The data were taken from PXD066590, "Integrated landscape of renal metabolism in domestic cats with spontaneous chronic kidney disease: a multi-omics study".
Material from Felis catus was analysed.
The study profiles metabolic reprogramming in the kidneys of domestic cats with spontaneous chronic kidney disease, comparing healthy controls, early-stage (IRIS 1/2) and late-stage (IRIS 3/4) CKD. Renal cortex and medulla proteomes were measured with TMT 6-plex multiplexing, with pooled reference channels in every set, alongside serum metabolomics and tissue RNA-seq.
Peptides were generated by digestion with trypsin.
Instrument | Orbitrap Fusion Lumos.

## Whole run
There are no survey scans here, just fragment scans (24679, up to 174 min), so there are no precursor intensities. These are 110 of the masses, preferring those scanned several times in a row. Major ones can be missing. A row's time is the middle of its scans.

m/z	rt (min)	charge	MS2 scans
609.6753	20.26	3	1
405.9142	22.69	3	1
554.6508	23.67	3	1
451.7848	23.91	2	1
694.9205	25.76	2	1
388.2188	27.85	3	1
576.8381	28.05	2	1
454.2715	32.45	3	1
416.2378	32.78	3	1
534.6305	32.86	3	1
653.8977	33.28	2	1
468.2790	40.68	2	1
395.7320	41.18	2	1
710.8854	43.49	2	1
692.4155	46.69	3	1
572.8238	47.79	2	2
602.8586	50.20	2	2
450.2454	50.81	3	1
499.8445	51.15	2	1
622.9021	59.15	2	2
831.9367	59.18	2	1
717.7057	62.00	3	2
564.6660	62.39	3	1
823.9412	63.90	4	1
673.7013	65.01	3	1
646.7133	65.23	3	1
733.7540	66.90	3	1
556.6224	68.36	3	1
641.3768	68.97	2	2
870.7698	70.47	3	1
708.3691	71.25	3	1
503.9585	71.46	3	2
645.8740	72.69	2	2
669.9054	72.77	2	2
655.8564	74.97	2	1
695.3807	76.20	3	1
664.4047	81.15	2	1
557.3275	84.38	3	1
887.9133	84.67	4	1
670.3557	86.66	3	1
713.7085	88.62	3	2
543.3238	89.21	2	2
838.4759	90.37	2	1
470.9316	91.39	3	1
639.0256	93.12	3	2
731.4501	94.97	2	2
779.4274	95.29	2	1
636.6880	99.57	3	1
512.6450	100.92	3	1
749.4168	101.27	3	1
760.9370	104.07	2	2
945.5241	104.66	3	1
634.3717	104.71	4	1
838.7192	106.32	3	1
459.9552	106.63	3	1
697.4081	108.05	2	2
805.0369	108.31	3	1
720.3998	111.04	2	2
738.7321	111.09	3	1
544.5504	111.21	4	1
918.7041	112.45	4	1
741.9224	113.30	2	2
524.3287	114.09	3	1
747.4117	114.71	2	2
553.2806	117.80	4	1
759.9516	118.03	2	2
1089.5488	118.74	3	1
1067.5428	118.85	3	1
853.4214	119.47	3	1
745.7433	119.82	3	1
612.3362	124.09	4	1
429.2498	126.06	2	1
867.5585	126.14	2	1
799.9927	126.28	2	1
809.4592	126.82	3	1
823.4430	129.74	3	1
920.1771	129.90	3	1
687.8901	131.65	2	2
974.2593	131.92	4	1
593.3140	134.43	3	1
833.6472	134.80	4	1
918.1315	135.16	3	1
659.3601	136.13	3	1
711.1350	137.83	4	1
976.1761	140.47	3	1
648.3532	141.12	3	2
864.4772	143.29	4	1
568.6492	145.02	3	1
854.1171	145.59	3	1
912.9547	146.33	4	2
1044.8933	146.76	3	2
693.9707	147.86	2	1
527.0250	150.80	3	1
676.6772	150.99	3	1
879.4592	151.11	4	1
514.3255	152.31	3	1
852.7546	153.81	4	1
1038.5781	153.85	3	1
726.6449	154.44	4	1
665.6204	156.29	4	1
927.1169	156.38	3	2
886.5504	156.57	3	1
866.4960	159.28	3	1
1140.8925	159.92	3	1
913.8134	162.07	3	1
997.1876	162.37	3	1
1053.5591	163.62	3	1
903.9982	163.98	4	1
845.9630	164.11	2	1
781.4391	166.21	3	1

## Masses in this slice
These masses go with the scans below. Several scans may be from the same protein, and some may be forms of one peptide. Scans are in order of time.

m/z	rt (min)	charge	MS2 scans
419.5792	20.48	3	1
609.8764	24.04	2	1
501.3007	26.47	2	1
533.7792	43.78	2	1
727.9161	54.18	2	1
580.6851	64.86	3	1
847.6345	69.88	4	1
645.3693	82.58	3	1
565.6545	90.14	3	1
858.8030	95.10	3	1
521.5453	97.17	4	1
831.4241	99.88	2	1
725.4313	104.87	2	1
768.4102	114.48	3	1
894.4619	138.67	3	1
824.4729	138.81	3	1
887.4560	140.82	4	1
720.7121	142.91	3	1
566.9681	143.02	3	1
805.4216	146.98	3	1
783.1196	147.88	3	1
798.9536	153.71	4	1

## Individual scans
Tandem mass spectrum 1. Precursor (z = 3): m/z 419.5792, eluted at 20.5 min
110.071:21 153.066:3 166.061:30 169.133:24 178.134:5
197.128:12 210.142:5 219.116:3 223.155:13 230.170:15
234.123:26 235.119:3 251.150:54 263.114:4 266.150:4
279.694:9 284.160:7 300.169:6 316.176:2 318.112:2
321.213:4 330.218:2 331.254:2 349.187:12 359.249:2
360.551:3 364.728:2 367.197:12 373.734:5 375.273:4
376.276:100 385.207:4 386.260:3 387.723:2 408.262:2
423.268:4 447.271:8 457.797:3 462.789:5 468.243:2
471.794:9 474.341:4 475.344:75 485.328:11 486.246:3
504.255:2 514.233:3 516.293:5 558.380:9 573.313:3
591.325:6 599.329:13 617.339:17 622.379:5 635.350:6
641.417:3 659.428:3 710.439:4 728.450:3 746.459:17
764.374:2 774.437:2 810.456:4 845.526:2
Ion assignments: no assignments
Match: no peptide assigned

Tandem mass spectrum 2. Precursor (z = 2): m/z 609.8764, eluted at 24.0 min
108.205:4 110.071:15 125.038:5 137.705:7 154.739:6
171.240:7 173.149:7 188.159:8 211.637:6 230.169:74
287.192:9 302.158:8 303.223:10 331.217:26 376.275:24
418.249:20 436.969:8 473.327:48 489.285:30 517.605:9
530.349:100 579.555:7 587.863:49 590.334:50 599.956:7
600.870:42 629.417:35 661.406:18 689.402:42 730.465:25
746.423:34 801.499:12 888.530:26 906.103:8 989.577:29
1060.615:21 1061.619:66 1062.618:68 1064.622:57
Ion assignments:
m/z 376.275: y1 +K(+229.16)
m/z 473.327: y2 +P
m/z 530.349: y3 +G
m/z 629.417: y4 +V
m/z 730.465: y5 +T
m/z 801.499: y6 +A
m/z 888.530: y7 +S
m/z 331.217: b1 +(+229.16)-T
m/z 418.249: b2 +S
m/z 489.285: b3 +A
m/z 590.334: b4 +T
m/z 689.402: b5 +V
m/z 746.423: b6 +G
m/z 303.223: a1
m/z 661.406: a5
m/z 600.870: prec-H2O++
m/z 230.169: tag ion
Match: (+229.16)-TSATVGPK(+229.16) - very high
From: Histone H2A (H2AX, A0ABI8AED9)

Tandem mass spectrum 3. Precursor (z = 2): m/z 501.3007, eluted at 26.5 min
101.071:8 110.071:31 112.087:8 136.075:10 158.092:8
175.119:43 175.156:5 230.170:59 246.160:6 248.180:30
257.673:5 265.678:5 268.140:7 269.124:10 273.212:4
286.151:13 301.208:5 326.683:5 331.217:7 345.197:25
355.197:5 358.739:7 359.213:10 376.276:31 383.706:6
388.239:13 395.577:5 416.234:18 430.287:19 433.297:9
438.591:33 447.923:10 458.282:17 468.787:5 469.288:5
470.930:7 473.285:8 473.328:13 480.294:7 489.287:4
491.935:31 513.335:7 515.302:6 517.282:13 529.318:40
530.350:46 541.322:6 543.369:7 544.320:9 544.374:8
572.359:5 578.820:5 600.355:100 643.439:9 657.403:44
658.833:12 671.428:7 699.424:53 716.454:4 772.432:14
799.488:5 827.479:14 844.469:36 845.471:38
Ion assignments:
m/z 175.119: y1 +R
m/z 473.285: y4 +AVQ
m/z 544.320: y5 +A
m/z 657.403: y6 +L
m/z 345.197: b1 +(+229.16)-D
m/z 458.282: b2 +L
m/z 529.318: b3 +A
m/z 600.355: b4 +A
m/z 699.424: b5 +V
m/z 827.479: b6 +Q
m/z 158.092: y1-NH3
m/z 286.151: y2-NH3
m/z 430.287: a2
m/z 572.359: a4
m/z 671.428: a5
m/z 799.488: a6
m/z 101.071: immonium Q
m/z 112.087: immonium R-NH3
m/z 230.170: tag ion
Match: (+229.16)-DLAAVQR - very high
From: Transgelin (TAGLN, A0ABI8ADB1)

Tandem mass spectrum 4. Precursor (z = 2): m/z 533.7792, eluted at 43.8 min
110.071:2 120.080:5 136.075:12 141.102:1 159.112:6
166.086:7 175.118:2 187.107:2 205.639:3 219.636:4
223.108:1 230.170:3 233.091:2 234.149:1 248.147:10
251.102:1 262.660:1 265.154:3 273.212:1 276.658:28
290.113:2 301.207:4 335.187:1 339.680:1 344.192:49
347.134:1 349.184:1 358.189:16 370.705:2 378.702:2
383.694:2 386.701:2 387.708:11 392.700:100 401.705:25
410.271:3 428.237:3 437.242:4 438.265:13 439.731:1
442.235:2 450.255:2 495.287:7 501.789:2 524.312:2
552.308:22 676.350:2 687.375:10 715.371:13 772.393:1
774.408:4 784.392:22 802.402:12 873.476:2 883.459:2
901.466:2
Ion assignments: no assignments
Match: unidentified

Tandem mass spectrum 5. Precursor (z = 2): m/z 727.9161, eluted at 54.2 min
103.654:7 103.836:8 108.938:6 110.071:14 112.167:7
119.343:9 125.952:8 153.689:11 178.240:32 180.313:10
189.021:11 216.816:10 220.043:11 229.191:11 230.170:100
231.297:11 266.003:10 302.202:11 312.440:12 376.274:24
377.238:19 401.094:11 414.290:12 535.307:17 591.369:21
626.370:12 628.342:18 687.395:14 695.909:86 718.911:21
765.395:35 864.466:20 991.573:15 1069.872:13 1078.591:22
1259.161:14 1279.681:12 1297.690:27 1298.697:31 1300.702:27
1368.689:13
Ion assignments:
m/z 376.274: y1 +K(+229.16)
m/z 591.369: y3 +TN
m/z 991.573: y7
m/z 1078.591: y8 +S
m/z 377.238: b1 +(+229.16)-F
m/z 535.307: b3 +SA
m/z 765.395: b5 +TE
m/z 864.466: b6 +V
m/z 718.911: prec-H2O++
m/z 230.170: tag ion
Match: (+229.16)-FSATEVTNK(+229.16) - very high
From: DBC1/CARP1 catalytically inactive NUDIX hydrolase domain-containing protein (CCAR2, A0ABI8A8M2)

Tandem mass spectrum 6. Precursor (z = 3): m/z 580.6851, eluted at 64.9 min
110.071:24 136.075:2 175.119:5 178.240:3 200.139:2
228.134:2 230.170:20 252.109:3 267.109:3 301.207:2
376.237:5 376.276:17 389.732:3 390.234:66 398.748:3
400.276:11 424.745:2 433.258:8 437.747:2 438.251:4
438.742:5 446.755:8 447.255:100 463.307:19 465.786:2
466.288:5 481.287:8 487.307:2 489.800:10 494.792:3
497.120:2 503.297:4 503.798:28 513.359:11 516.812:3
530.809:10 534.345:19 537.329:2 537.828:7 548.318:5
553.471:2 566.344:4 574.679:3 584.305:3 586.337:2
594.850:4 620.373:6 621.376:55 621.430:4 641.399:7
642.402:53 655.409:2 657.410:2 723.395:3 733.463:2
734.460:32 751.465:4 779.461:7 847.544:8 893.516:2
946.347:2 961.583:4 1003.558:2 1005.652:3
Ion assignments:
m/z 376.276: y1 +K(+229.16)
m/z 463.307: y2 +S
m/z 534.345: y3 +A
m/z 621.376: y4 +S
m/z 734.460: y5 +L
m/z 847.544: y6 +L
m/z 961.583: y7 +N
m/z 301.207: b1 +(+229.16)-A
m/z 400.276: b2 +V
m/z 513.359: b3 +I
m/z 642.402: b4 +E
m/z 779.461: b5 +H
m/z 390.234: b5++
m/z 447.255: b6++ +N
m/z 503.798: b7++ +L
m/z 438.251: b6-H2O++
m/z 438.742: b6-NH3++
m/z 494.792: b7-H2O++
m/z 594.850: b9-H2O++
m/z 751.465: a5
m/z 574.679: prec-H2O+++
m/z 200.139: internal-NL-CO
m/z 228.134: internal-NL
m/z 252.109: internal-HN
m/z 267.109: internal-EH
m/z 110.071: immonium H
m/z 230.170: tag ion
Match: (+229.16)-AVIEHNLLSASK(+229.16) - very high
From: COP9 signalosome complex subunit 4 (COPS4, A0ABI7Y5P5)

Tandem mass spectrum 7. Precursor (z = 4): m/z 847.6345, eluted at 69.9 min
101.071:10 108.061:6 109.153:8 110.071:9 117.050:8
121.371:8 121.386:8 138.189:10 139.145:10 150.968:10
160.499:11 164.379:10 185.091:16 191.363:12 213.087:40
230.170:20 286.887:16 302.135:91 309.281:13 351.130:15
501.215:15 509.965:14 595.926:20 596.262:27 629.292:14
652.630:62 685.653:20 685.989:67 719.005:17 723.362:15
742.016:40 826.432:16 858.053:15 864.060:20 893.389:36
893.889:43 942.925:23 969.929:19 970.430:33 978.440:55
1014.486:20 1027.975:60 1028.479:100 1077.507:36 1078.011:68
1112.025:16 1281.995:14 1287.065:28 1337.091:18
Ion assignments:
m/z 302.135: y3 +PDA
m/z 723.362: b4
m/z 893.389: b12++
m/z 595.926: b12+++
m/z 942.925: b13++ +V
m/z 978.440: b14++ +A
m/z 652.630: b14+++
m/z 1027.975: b15++ +V
m/z 685.653: b15+++
m/z 1077.507: b16++ +V
m/z 858.053: b19+++ +C(+57.02)EE
m/z 969.929: b14-NH3++
m/z 101.071: immonium Q
m/z 110.071: immonium H
m/z 230.170: tag ion
m/z 596.262: b12+++ iso1
m/z 685.989: b15+++ iso1
m/z 893.889: b12++ iso1
m/z 970.430: b14-NH3++ iso1
m/z 1028.479: b15++ iso1
m/z 1078.011: b16++ iso1
Match: (+229.16)-SWGYHNC(+57.02)NHREDVAVVC(+57.02)EEQQSGLPDA picked at isotope +1 - high
From: SRCR domain-containing protein (PRSS12, A0ABI7X105)

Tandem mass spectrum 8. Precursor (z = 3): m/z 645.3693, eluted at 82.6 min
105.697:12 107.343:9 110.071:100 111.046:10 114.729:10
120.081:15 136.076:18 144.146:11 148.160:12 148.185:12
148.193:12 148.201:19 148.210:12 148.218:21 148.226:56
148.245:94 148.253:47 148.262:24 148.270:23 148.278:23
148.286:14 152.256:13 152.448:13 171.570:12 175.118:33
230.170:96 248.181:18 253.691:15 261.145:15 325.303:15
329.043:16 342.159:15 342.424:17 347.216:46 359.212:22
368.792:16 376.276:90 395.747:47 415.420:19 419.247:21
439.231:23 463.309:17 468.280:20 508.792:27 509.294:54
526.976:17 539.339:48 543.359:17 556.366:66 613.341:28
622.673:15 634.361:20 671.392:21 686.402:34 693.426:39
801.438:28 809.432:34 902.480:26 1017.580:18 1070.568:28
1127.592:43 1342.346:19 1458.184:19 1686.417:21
Ion assignments: no assignments
Match: unidentified
Some peaks fit a peptide that may have been co-isolated: (+229.16)-VVQHLGPATDFYK(+229.16), 3+, precursor 645.04. Ions: y1 376.276, y2 539.339, b3 556.366, b4 693.426, y4 801.438, y5 902.480, y7 1070.568, y8 1127.592

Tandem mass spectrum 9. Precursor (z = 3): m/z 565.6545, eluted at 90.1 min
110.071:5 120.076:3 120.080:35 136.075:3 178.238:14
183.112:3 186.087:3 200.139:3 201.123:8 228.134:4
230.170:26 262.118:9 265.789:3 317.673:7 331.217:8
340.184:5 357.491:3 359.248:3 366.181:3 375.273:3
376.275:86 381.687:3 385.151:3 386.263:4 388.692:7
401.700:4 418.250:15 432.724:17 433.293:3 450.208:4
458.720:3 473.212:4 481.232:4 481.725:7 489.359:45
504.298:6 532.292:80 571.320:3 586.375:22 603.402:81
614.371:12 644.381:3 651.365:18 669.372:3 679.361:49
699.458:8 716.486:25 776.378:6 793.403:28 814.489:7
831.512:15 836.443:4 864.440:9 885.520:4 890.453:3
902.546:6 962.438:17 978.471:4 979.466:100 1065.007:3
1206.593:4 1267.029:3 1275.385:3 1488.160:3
Ion assignments:
m/z 376.275: y1 +K(+229.16)
m/z 489.359: y2 +L
m/z 603.402: y3 +N
m/z 716.486: y4 +I
m/z 831.512: y5 +D
m/z 902.546: y6 +A
m/z 331.217: b1 +(+229.16)-T
m/z 418.250: b2 +S
m/z 532.292: b3 +N
m/z 679.361: b4 +F
m/z 793.403: b5 +N
m/z 864.440: b6 +A
m/z 979.466: b7 +D
m/z 1206.593: b9 +IN
m/z 359.248: y1-NH3
m/z 586.375: y3-NH3
m/z 699.458: y4-NH3
m/z 814.489: y5-NH3
m/z 885.520: y6-NH3
m/z 776.378: b5-NH3
m/z 962.438: b7-NH3
m/z 504.298: a3
m/z 651.365: a4
m/z 836.443: a6
m/z 186.087: internal-NA
m/z 200.139: internal-IN-CO
m/z 228.134: internal-IN
m/z 262.118: internal-NF
m/z 120.080: immonium F
m/z 230.170: tag ion
Match: (+229.16)-TSNFNADINLK(+229.16) - very high
From: Complement component C9 (C9, A0ABI8A5A3)

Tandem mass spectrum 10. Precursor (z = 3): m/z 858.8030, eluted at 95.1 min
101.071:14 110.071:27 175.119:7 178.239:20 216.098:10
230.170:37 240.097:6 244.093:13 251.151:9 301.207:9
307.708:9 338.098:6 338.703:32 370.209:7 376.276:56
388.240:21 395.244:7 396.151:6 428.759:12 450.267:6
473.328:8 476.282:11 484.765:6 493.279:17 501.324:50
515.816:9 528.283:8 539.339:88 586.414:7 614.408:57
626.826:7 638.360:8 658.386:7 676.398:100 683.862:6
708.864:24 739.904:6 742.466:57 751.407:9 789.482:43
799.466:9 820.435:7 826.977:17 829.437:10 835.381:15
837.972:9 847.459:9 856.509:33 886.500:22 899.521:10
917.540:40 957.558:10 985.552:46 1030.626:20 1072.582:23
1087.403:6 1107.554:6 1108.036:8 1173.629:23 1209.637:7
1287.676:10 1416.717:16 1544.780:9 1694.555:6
Ion assignments:
m/z 376.276: y1 +K(+229.16)
m/z 539.339: y2 +Y
m/z 676.398: y3 +H
m/z 338.703: y3++
m/z 789.482: y4 +I
m/z 395.244: y4++
m/z 917.540: y5 +Q
m/z 1030.626: y6 +L
m/z 515.816: y6++
m/z 301.207: b1 +(+229.16)-A
m/z 388.240: b2 +S
m/z 501.324: b3 +L
m/z 614.408: b4 +L
m/z 742.466: b5 +Q
m/z 856.509: b6 +N
m/z 985.552: b7 +E
m/z 1072.582: b8 +S
m/z 1173.629: b9 +T
m/z 1287.676: b10 +N
m/z 1416.717: b11 +E
m/z 1544.780: b12 +Q
m/z 658.386: y3-H2O
m/z 473.328: a3
m/z 586.414: a4
m/z 957.558: a7
m/z 216.098: internal-TN
m/z 244.093: internal-NE
m/z 251.151: internal-IH
m/z 370.209: internal-QLQ
m/z 101.071: immonium Q
m/z 110.071: immonium H
m/z 230.170: tag ion
Match: (+229.16)-ASLLQNESTNEQLQIHYK(+229.16) - very high
From: COP9 signalosome complex subunit 4 (COPS4, A0ABI7Y5P5)

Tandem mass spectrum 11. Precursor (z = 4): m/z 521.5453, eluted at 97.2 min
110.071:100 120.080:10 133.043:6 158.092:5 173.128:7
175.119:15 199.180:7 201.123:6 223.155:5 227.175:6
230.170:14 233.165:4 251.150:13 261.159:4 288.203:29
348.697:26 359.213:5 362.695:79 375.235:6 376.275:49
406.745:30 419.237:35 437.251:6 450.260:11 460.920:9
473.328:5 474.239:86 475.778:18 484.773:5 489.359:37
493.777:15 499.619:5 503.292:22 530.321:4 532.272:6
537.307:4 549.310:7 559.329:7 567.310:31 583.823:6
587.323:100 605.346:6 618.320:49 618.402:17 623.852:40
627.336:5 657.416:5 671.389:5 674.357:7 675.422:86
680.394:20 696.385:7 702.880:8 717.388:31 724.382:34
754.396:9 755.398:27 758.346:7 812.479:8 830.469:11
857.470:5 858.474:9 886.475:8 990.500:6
Ion assignments:
m/z 376.275: y1 +K(+229.16)
m/z 489.359: y2 +I
m/z 618.402: y3 +E
m/z 675.422: y4 +G
m/z 812.479: y5 +H
m/z 406.745: y5++
m/z 450.260: y6++ +S
m/z 493.777: y7++ +S
m/z 567.310: y8++ +F
m/z 623.852: y9++ +L
m/z 680.394: y10++ +I
m/z 499.619: y11+++ +H
m/z 359.213: b1 +(+229.16)-E
m/z 474.239: b2 +D
m/z 587.323: b3 +L
m/z 724.382: b4 +H
m/z 362.695: b4++
m/z 419.237: b5++ +I
m/z 475.778: b6++ +L
m/z 549.310: b7++ +F
m/z 532.272: b12+++
m/z 657.416: y4-H2O
m/z 484.773: y7-H2O++
m/z 671.389: y10-H2O++
m/z 583.823: b8-H2O++
m/z 627.336: b9-H2O++
m/z 559.329: a3
m/z 696.385: a4
m/z 199.180: internal-IL-CO
m/z 223.155: internal-LH-CO
m/z 227.175: internal-IL
m/z 233.165: internal-LF-CO
m/z 251.150: internal-LH
m/z 261.159: internal-LF
m/z 110.071: immonium H
m/z 120.080: immonium F
m/z 230.170: tag ion
Match: (+229.16)-EDLHILFSSHGEIK(+229.16) - very high
From: Small RNA binding exonuclease protection factor La (SSB, A0ABI7ZJN1)

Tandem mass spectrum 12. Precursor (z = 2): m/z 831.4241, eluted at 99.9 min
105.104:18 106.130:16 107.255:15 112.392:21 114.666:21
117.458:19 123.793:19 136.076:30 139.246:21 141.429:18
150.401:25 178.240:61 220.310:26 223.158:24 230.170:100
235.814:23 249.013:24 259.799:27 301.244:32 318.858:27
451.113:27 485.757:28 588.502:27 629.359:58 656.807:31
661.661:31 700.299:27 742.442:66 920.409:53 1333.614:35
Ion assignments:
m/z 920.409: y7
m/z 1333.614: y10 +NWI
m/z 629.359: b3 +(+229.16)-VNW
m/z 742.442: b4 +I
m/z 301.244: a1
m/z 136.076: immonium Y
m/z 230.170: tag ion
Match: (+229.16)-VNWIPC(+57.02)NYPNR - high
From: Pantetheinase (VNN1, A0ABI7XA64)

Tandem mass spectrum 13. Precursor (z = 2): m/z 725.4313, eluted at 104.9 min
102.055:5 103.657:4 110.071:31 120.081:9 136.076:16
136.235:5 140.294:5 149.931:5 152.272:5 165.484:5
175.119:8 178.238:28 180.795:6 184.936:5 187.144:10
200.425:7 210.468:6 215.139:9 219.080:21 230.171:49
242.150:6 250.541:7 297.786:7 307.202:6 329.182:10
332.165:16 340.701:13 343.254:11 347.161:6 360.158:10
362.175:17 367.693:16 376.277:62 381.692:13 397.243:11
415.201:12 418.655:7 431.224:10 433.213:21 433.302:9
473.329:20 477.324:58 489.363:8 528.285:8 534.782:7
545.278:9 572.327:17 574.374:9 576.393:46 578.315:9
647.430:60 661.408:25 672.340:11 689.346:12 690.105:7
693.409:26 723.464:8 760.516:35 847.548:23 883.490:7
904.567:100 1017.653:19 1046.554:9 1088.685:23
Ion assignments:
m/z 376.277: y1 +K(+229.16)
m/z 477.324: y2 +T
m/z 576.393: y3 +V
m/z 647.430: y4 +A
m/z 760.516: y5 +L
m/z 847.548: y6 +S
m/z 904.567: y7 +G
m/z 1017.653: y8 +L
m/z 1088.685: y9 +A
m/z 215.139: b2 +TL
m/z 362.175: b3 +M(+15.99)
m/z 433.213: b4 +A
m/z 415.201: b4-H2O
m/z 528.285: b5-H2O
m/z 672.340: b7-H2O
m/z 187.144: a2
m/z 219.080: internal-M(+15.99)A
m/z 242.150: internal-ALG
m/z 329.182: internal-ALGS
m/z 332.165: internal-LM(+15.99)A
m/z 230.171: tag ion
Match: TLM(+15.99)ALGSLAVTK(+229.16) - very high
From: Transgelin (TAGLN, A0ABI8ADB1)

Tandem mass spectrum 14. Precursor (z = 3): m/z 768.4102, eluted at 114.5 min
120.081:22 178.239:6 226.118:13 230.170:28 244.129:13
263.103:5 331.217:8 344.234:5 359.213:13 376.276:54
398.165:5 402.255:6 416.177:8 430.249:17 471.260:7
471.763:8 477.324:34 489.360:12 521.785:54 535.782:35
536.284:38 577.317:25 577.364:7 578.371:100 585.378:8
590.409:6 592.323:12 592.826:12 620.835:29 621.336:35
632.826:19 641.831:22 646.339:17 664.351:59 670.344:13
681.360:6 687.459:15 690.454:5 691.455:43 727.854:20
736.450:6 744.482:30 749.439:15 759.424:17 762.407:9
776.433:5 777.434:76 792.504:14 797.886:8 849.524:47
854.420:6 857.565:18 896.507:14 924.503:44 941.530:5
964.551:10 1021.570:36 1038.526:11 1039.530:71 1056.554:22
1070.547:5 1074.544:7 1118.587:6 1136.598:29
Ion assignments:
m/z 376.276: y1 +K(+229.16)
m/z 477.324: y2 +T
m/z 578.371: y3 +T
m/z 691.455: y4 +I
m/z 792.504: y5 +T
m/z 849.524: y6 +G
m/z 964.551: y7 +D
m/z 1021.570: y8 +G
m/z 1136.598: y9 +D
m/z 641.831: b9++
m/z 670.344: b10++ +G
m/z 727.854: b11++ +D
m/z 1118.587: y9-H2O
m/z 632.826: b9-H2O++
m/z 797.886: b13-H2O++
m/z 854.420: b14-H2O++
m/z 762.407: prec-H2O+++
m/z 120.081: immonium F
m/z 230.170: tag ion
Match: EAFSLFDK(+229.16)DGDGTITTK(+229.16) - very high
From: EF-hand domain-containing protein (NFYB, A0ABI7X5G1)

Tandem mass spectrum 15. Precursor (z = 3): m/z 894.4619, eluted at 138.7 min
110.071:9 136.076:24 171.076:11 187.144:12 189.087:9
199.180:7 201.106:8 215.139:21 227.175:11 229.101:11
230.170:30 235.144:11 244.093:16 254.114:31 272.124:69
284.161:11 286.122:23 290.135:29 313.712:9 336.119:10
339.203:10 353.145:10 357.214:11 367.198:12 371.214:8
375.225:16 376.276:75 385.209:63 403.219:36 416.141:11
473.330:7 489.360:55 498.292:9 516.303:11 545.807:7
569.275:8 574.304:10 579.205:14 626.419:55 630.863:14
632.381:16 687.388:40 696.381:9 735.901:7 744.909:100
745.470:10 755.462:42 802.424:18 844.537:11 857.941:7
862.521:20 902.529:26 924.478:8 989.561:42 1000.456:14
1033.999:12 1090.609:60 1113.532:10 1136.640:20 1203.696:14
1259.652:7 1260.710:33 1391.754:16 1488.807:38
Ion assignments:
m/z 376.276: y1 +K(+229.16)
m/z 489.360: y2 +L
m/z 626.419: y3 +H
m/z 313.712: y3++
m/z 755.462: y4 +E
m/z 902.529: y5 +F
m/z 989.561: y6 +S
m/z 1090.609: y7 +T
m/z 545.807: y7++
m/z 1203.696: y8 +L
m/z 1260.710: y9 +G
m/z 630.863: y9++
m/z 1391.754: y10 +M
m/z 696.381: y10++
m/z 1488.807: y11 +P
m/z 744.909: y11++
m/z 802.424: y12++ +D
m/z 1033.999: y16++
m/z 189.087: b2 +TS
m/z 290.135: b3 +T
m/z 403.219: b4 +L
m/z 516.303: b5 +I
m/z 735.901: y11-H2O++
m/z 857.941: y13-NH3++
m/z 171.076: b2-H2O
m/z 272.124: b3-H2O
m/z 385.209: b4-H2O
m/z 498.292: b5-H2O
m/z 375.225: a4
m/z 187.144: internal-TL-CO
m/z 199.180: internal-LI-CO
m/z 201.106: internal-PM-CO
m/z 215.139: internal-TL
m/z 227.175: internal-LI
m/z 229.101: internal-PM
m/z 244.093: internal-DQ
m/z 286.122: internal-PMG
m/z 336.119: internal-YGD
m/z 416.141: internal-GDQD
m/z 110.071: immonium H
m/z 136.076: immonium Y
m/z 230.170: tag ion
Match: TSTLIVYGDQDPMGLTSFEHLK(+229.16) - very high
From: Putative protein-lysine deacylase ABHD14B (ABHD14B, A0ABI8A1N4)

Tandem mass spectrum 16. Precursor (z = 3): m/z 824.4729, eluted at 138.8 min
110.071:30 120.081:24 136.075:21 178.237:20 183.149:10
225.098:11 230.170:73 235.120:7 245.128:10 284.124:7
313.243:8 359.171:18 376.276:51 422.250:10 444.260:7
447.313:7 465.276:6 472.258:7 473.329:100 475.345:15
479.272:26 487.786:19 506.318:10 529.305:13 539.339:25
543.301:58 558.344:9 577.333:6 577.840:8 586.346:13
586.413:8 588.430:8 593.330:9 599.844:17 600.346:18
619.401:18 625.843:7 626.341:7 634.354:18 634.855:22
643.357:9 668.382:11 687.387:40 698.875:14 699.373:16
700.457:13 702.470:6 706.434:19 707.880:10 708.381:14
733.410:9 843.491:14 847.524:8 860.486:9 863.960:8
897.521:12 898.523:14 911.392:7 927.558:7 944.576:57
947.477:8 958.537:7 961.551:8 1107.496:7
Ion assignments:
m/z 376.276: y1 +K(+229.16)
m/z 473.329: y2 +P
m/z 586.413: y3 +L
m/z 700.457: y4 +N
m/z 847.524: y5 +F
m/z 944.576: y6 +P
m/z 506.318: b2 +(+229.16)-LY
m/z 619.401: b3 +L
m/z 706.434: b4 +S
m/z 843.491: b5 +H
m/z 422.250: b5++
m/z 479.272: b6++ +N
m/z 543.301: b7++ +Q
m/z 599.844: b8++ +L
m/z 643.357: b9++ +S
m/z 707.880: b10++ +E
m/z 927.558: y6-NH3
m/z 634.354: b9-H2O++
m/z 698.875: b10-H2O++
m/z 699.373: b10-NH3++
m/z 225.098: internal-SH
m/z 245.128: internal-PF
m/z 359.171: internal-PFN
m/z 472.258: internal-IPFN
m/z 110.071: immonium H
m/z 120.081: immonium F
m/z 136.075: immonium Y
m/z 230.170: tag ion
m/z 600.346: b8++ iso1
m/z 634.855: b9-H2O++ iso1
m/z 708.381: b10++ iso1
Match: (+229.16)-LYLSHNQLSEIPFNLPK(+229.16) - very high
From: Asporin (ASPN, A0ABI7X2L0)

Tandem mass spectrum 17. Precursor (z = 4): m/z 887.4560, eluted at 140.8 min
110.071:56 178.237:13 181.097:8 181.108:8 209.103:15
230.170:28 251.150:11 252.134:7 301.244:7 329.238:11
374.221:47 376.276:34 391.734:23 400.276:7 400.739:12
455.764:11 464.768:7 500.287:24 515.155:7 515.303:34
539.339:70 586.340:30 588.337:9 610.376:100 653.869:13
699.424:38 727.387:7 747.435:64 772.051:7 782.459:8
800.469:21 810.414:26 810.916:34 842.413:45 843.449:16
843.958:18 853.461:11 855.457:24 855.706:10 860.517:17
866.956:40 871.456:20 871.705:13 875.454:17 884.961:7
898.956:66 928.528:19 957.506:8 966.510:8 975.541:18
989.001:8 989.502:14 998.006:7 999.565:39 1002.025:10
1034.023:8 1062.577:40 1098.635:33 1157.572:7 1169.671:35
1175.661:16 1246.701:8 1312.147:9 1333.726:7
Ion assignments: no assignments
Match: unassigned

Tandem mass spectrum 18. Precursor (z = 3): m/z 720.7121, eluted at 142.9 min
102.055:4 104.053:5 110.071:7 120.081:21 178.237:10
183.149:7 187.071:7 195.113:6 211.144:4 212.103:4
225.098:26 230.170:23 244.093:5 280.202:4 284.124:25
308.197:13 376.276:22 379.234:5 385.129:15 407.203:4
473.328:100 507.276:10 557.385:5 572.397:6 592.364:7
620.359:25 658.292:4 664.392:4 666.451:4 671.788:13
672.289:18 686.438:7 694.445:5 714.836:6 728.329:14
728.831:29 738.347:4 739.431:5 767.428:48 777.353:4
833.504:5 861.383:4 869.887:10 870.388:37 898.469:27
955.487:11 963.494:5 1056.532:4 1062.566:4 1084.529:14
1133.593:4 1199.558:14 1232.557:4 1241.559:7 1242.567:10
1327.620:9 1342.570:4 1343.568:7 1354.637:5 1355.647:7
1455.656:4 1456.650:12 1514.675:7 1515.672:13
Ion assignments:
m/z 376.276: y1 +K(+229.16)
m/z 473.328: y2 +P
m/z 572.397: y3 +V
m/z 686.438: y4 +N
m/z 833.504: y5 +F
m/z 507.276: b2 +(+229.16)-YN
m/z 620.359: b3 +L
m/z 767.428: b4 +F
m/z 898.469: b5 +M
m/z 955.487: b6 +G
m/z 1084.529: b7 +E
m/z 1199.558: b8 +D
m/z 1327.620: b9 +Q
m/z 592.364: a3
m/z 739.431: a4
m/z 1056.532: a7
m/z 187.071: internal-GE
m/z 244.093: internal-DQ
m/z 102.055: immonium E
m/z 104.053: immonium M
m/z 120.081: immonium F
m/z 230.170: tag ion
Match: (+229.16)-YNLFMGEDQFNVPK(+229.16) - very high
From: Pantetheinase (VNN1, A0ABI7XA64)

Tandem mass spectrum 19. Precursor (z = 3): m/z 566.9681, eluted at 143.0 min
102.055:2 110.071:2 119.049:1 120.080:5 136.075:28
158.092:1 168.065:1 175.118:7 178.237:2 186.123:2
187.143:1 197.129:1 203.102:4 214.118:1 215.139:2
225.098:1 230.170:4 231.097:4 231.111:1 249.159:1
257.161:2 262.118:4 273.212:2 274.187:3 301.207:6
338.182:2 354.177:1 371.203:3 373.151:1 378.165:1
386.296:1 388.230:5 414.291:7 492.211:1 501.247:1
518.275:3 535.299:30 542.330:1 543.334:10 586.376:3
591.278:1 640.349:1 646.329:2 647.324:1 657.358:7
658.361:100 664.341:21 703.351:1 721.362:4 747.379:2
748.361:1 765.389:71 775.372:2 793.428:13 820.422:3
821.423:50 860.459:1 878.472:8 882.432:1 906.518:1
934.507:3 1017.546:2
Ion assignments:
m/z 175.118: y1 +R
m/z 274.187: y2 +V
m/z 388.230: y3 +N
m/z 535.299: y4 +F
m/z 664.341: y5 +E
m/z 765.389: y6 +T
m/z 878.472: y7 +I
m/z 301.207: b1 +(+229.16)-A
m/z 414.291: b2 +L
m/z 543.334: b3 +E
m/z 658.361: b4 +D
m/z 821.423: b5 +Y
m/z 934.507: b6 +I
m/z 158.092: y1-NH3
m/z 257.161: y2-NH3
m/z 371.203: y3-NH3
m/z 518.275: y4-NH3
m/z 646.329: y5-H2O
m/z 747.379: y6-H2O
m/z 748.361: y6-NH3
m/z 860.459: y7-H2O
m/z 640.349: b4-H2O
m/z 1017.546: b7-H2O
m/z 273.212: a1
m/z 386.296: a2
m/z 793.428: a5
m/z 906.518: a6
m/z 186.123: internal-NV-CO
m/z 187.143: internal-IT-CO
m/z 197.129: internal-IT-H2O
m/z 203.102: internal-TE-CO
m/z 214.118: internal-NV
m/z 215.139: internal-IT
m/z 231.097: internal-TE
m/z 262.118: internal-FN
m/z 378.165: internal-TEF
m/z 492.211: internal-TEFN
m/z 102.055: immonium E
m/z 120.080: immonium F
m/z 136.075: immonium Y
m/z 230.170: tag ion
Match: (+229.16)-ALEDYITEFNVR - very high
From: Complement component C9 (C9, A0ABI8A5A3)

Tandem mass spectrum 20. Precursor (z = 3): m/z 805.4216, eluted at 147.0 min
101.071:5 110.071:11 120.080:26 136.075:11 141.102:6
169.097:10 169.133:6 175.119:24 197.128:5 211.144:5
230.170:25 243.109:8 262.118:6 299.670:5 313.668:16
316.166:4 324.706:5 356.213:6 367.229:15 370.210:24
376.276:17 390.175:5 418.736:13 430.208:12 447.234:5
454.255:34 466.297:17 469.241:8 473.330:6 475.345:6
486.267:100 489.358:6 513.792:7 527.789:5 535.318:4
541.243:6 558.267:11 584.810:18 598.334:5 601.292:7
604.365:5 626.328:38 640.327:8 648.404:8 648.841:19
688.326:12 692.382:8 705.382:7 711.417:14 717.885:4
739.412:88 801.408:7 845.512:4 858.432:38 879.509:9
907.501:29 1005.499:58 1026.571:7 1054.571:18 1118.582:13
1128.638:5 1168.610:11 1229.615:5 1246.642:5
Ion assignments:
m/z 175.119: y1 +R
m/z 486.267: y4 +PVD
m/z 601.292: y5 +D
m/z 688.326: y6 +S
m/z 801.408: y7 +L
m/z 858.432: y8 +G
m/z 1005.499: y9 +F
m/z 1118.582: y10 +L
m/z 1246.642: y11 +Q
m/z 367.229: b1 +(+229.16)-H
m/z 466.297: b2 +V
m/z 626.328: b3 +C(+57.02)
m/z 313.668: b3++
m/z 739.412: b4 +L
m/z 370.210: b4++
m/z 418.736: b5++ +P
m/z 907.501: b6 +A
m/z 454.255: b6++
m/z 1054.571: b7 +F
m/z 527.789: b7++
m/z 1168.610: b8 +N
m/z 584.810: b8++
m/z 648.841: b9++ +Q
m/z 705.382: b10++ +L
m/z 469.241: y4-NH3
m/z 1229.615: y11-NH3
m/z 640.327: b9-NH3++
m/z 598.334: a3
m/z 711.417: a4
m/z 879.509: a6
m/z 1026.571: a7
m/z 141.102: internal-PA-CO
m/z 169.097: internal-PA
m/z 169.133: internal-PV-CO
m/z 197.128: internal-PV
m/z 211.144: internal-LP
m/z 243.109: internal-NQ
m/z 262.118: internal-FN
m/z 316.166: internal-PAF
m/z 390.175: internal-FNQ
m/z 430.208: internal-PAFN
m/z 558.267: internal-PAFNQ
m/z 101.071: immonium Q
m/z 110.071: immonium H
m/z 120.080: immonium F
m/z 230.170: tag ion
Match: (+229.16)-HVC(+57.02)LPAFNQLFGLSDPVDR - very high
From: PPM-type phosphatase domain-containing protein (PPM1F, A0ABI8A8B7)

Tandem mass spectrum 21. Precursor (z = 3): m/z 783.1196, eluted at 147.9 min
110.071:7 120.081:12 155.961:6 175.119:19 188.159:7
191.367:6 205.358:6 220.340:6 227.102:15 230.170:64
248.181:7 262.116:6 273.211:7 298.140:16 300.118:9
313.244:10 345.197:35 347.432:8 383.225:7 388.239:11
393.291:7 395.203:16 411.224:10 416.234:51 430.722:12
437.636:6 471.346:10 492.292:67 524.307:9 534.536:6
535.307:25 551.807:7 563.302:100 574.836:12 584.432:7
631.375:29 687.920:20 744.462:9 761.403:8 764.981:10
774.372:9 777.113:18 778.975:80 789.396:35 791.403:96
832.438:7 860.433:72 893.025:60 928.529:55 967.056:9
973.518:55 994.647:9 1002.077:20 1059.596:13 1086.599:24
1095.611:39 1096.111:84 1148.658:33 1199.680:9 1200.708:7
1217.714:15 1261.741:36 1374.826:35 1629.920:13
Ion assignments:
m/z 175.119: y1 +R
m/z 492.292: y4 +IFG
m/z 791.403: y7 +PSD
m/z 1148.658: y8 +K(+229.16)
m/z 574.836: y8++
m/z 1261.741: y9 +I
m/z 631.375: y9++
m/z 1374.826: y10 +I
m/z 687.920: y10++
m/z 744.462: y11++ +I
m/z 893.025: y14++ +PEA
m/z 1002.077: y16++ +AF
m/z 345.197: b1 +(+229.16)-D
m/z 416.234: b2 +A
m/z 563.302: b3 +F
m/z 789.396: b5 +PE
m/z 860.433: b6 +A
m/z 973.518: b7 +I
m/z 1086.599: b8 +I
m/z 1199.680: b9 +I
m/z 778.975: b10++ +K(+229.16)
m/z 928.529: b13++ +PSD
m/z 774.372: y7-NH3
m/z 388.239: a2
m/z 535.307: a3
m/z 761.403: a5
m/z 832.438: a6
m/z 777.113: prec-H2O+++
m/z 227.102: internal-PE
m/z 298.140: internal-PEA
m/z 300.118: internal-PSD
m/z 411.224: internal-PEAI
m/z 471.346: internal-IK(+229.16)
m/z 524.307: internal-PEAII
m/z 584.432: internal-IIK(+229.16)
m/z 120.081: immonium F
m/z 230.170: tag ion
Match: (+229.16)-DAFPEAIIIK(+229.16)PSDIFGR - very high
From: NADH dehydrogenase [ubiquinone] 1 alpha subcomplex subunit 9, mitochondrial (NDUFA9, A0ABI7ZGA4)

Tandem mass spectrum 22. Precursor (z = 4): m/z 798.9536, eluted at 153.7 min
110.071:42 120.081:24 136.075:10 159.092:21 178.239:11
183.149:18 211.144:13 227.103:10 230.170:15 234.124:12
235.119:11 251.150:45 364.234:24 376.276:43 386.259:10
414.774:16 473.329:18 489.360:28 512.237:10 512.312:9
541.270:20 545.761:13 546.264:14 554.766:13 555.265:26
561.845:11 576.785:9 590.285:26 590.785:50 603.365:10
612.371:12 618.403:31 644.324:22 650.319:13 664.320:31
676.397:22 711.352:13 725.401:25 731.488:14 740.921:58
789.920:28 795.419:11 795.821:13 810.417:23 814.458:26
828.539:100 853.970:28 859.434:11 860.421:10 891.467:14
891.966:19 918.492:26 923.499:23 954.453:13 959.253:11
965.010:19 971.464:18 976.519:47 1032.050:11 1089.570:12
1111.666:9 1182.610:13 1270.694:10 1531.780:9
Ion assignments:
m/z 376.276: y1 +K(+229.16)
m/z 489.360: y2 +L
m/z 618.403: y3 +E
m/z 731.488: y4 +L
m/z 828.539: y5 +P
m/z 414.774: y5++
m/z 251.150: b2 +LH
m/z 364.234: b3 +I
m/z 711.352: b6 +TDM
m/z 810.417: b7 +V
m/z 923.499: b8 +L
m/z 1270.694: b11 +PHL
m/z 891.467: b16++
m/z 976.519: b18++ +LG
m/z 1111.666: y8-NH3
m/z 512.237: internal-PGLED
m/z 110.071: immonium H
m/z 230.170: tag ion
m/z 891.966: b16++ iso1
Match: LHITDMVLPHLPGLEDLGIQATPLELK(+229.16) - very high
From: NADH dehydrogenase [ubiquinone] 1 alpha subcomplex subunit 9, mitochondrial (NDUFA9, A0ABI7ZGA4)

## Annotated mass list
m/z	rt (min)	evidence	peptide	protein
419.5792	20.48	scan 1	unknown	-
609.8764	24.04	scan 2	(+229.16)-TSATVGPK(+229.16)	H2AX
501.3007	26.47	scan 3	(+229.16)-DLAAVQR	TAGLN
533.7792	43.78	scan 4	unknown	-
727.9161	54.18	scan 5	(+229.16)-FSATEVTNK(+229.16)	CCAR2
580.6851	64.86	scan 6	(+229.16)-AVIEHNLLSASK(+229.16)	COPS4
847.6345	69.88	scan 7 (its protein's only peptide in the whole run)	(+229.16)-SWGYHNC(+57.02)NHREDVAVVC(+57.02)EEQQSGLPDA picked at isotope +1	PRSS12 (rests on one peptide)
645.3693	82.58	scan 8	unknown	-
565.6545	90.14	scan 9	(+229.16)-TSNFNADINLK(+229.16)	Complement component C9 (A0ABI8A5A3)
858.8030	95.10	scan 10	(+229.16)-ASLLQNESTNEQLQIHYK(+229.16)	COPS4
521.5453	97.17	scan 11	(+229.16)-EDLHILFSSHGEIK(+229.16)	SSB
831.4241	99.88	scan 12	(+229.16)-VNWIPC(+57.02)NYPNR	VNN1
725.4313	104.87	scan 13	TLM(+15.99)ALGSLAVTK(+229.16)	TAGLN
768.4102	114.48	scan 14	EAFSLFDK(+229.16)DGDGTITTK(+229.16)	NFYB
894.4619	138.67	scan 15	TSTLIVYGDQDPMGLTSFEHLK(+229.16)	ABHD14B
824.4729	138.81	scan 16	(+229.16)-LYLSHNQLSEIPFNLPK(+229.16)	ASPN
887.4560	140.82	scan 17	unknown	-
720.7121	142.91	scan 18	(+229.16)-YNLFMGEDQFNVPK(+229.16)	VNN1
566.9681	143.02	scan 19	(+229.16)-ALEDYITEFNVR	Complement component C9 (A0ABI8A5A3)
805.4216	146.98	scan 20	(+229.16)-HVC(+57.02)LPAFNQLFGLSDPVDR	PPM1F
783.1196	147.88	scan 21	(+229.16)-DAFPEAIIIK(+229.16)PSDIFGR	NDUFA9
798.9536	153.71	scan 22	LHITDMVLPHLPGLEDLGIQATPLELK(+229.16)	NDUFA9

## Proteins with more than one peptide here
- Scans 3 and 13: 2 peptides of Transgelin (TAGLN, A0ABI8ADB1). These scans cover residues 151-169 of its 230 residues.
- Scans 6 and 10: 2 peptides of COP9 signalosome complex subunit 4 (COPS4, A0ABI7Y5P5). These scans cover residues 171-188 and 303-314 of its 406 residues.
- Scans 9 and 19: 2 peptides of Complement component C9 (C9, A0ABI8A5A3). These scans cover residues 232-242 and 502-513 of its 562 residues.
- Scans 12 and 18: 2 peptides of Pantetheinase (VNN1, A0ABI7XA64). These scans cover residues 105-115 and 180-193 of its 519 residues.
- Scans 21 and 22: 2 peptides of NADH dehydrogenase [ubiquinone] 1 alpha subcomplex subunit 9, mitochondrial (NDUFA9, A0ABI7ZGA4). These scans cover residues 199-215 and 328-354 of its 383 residues.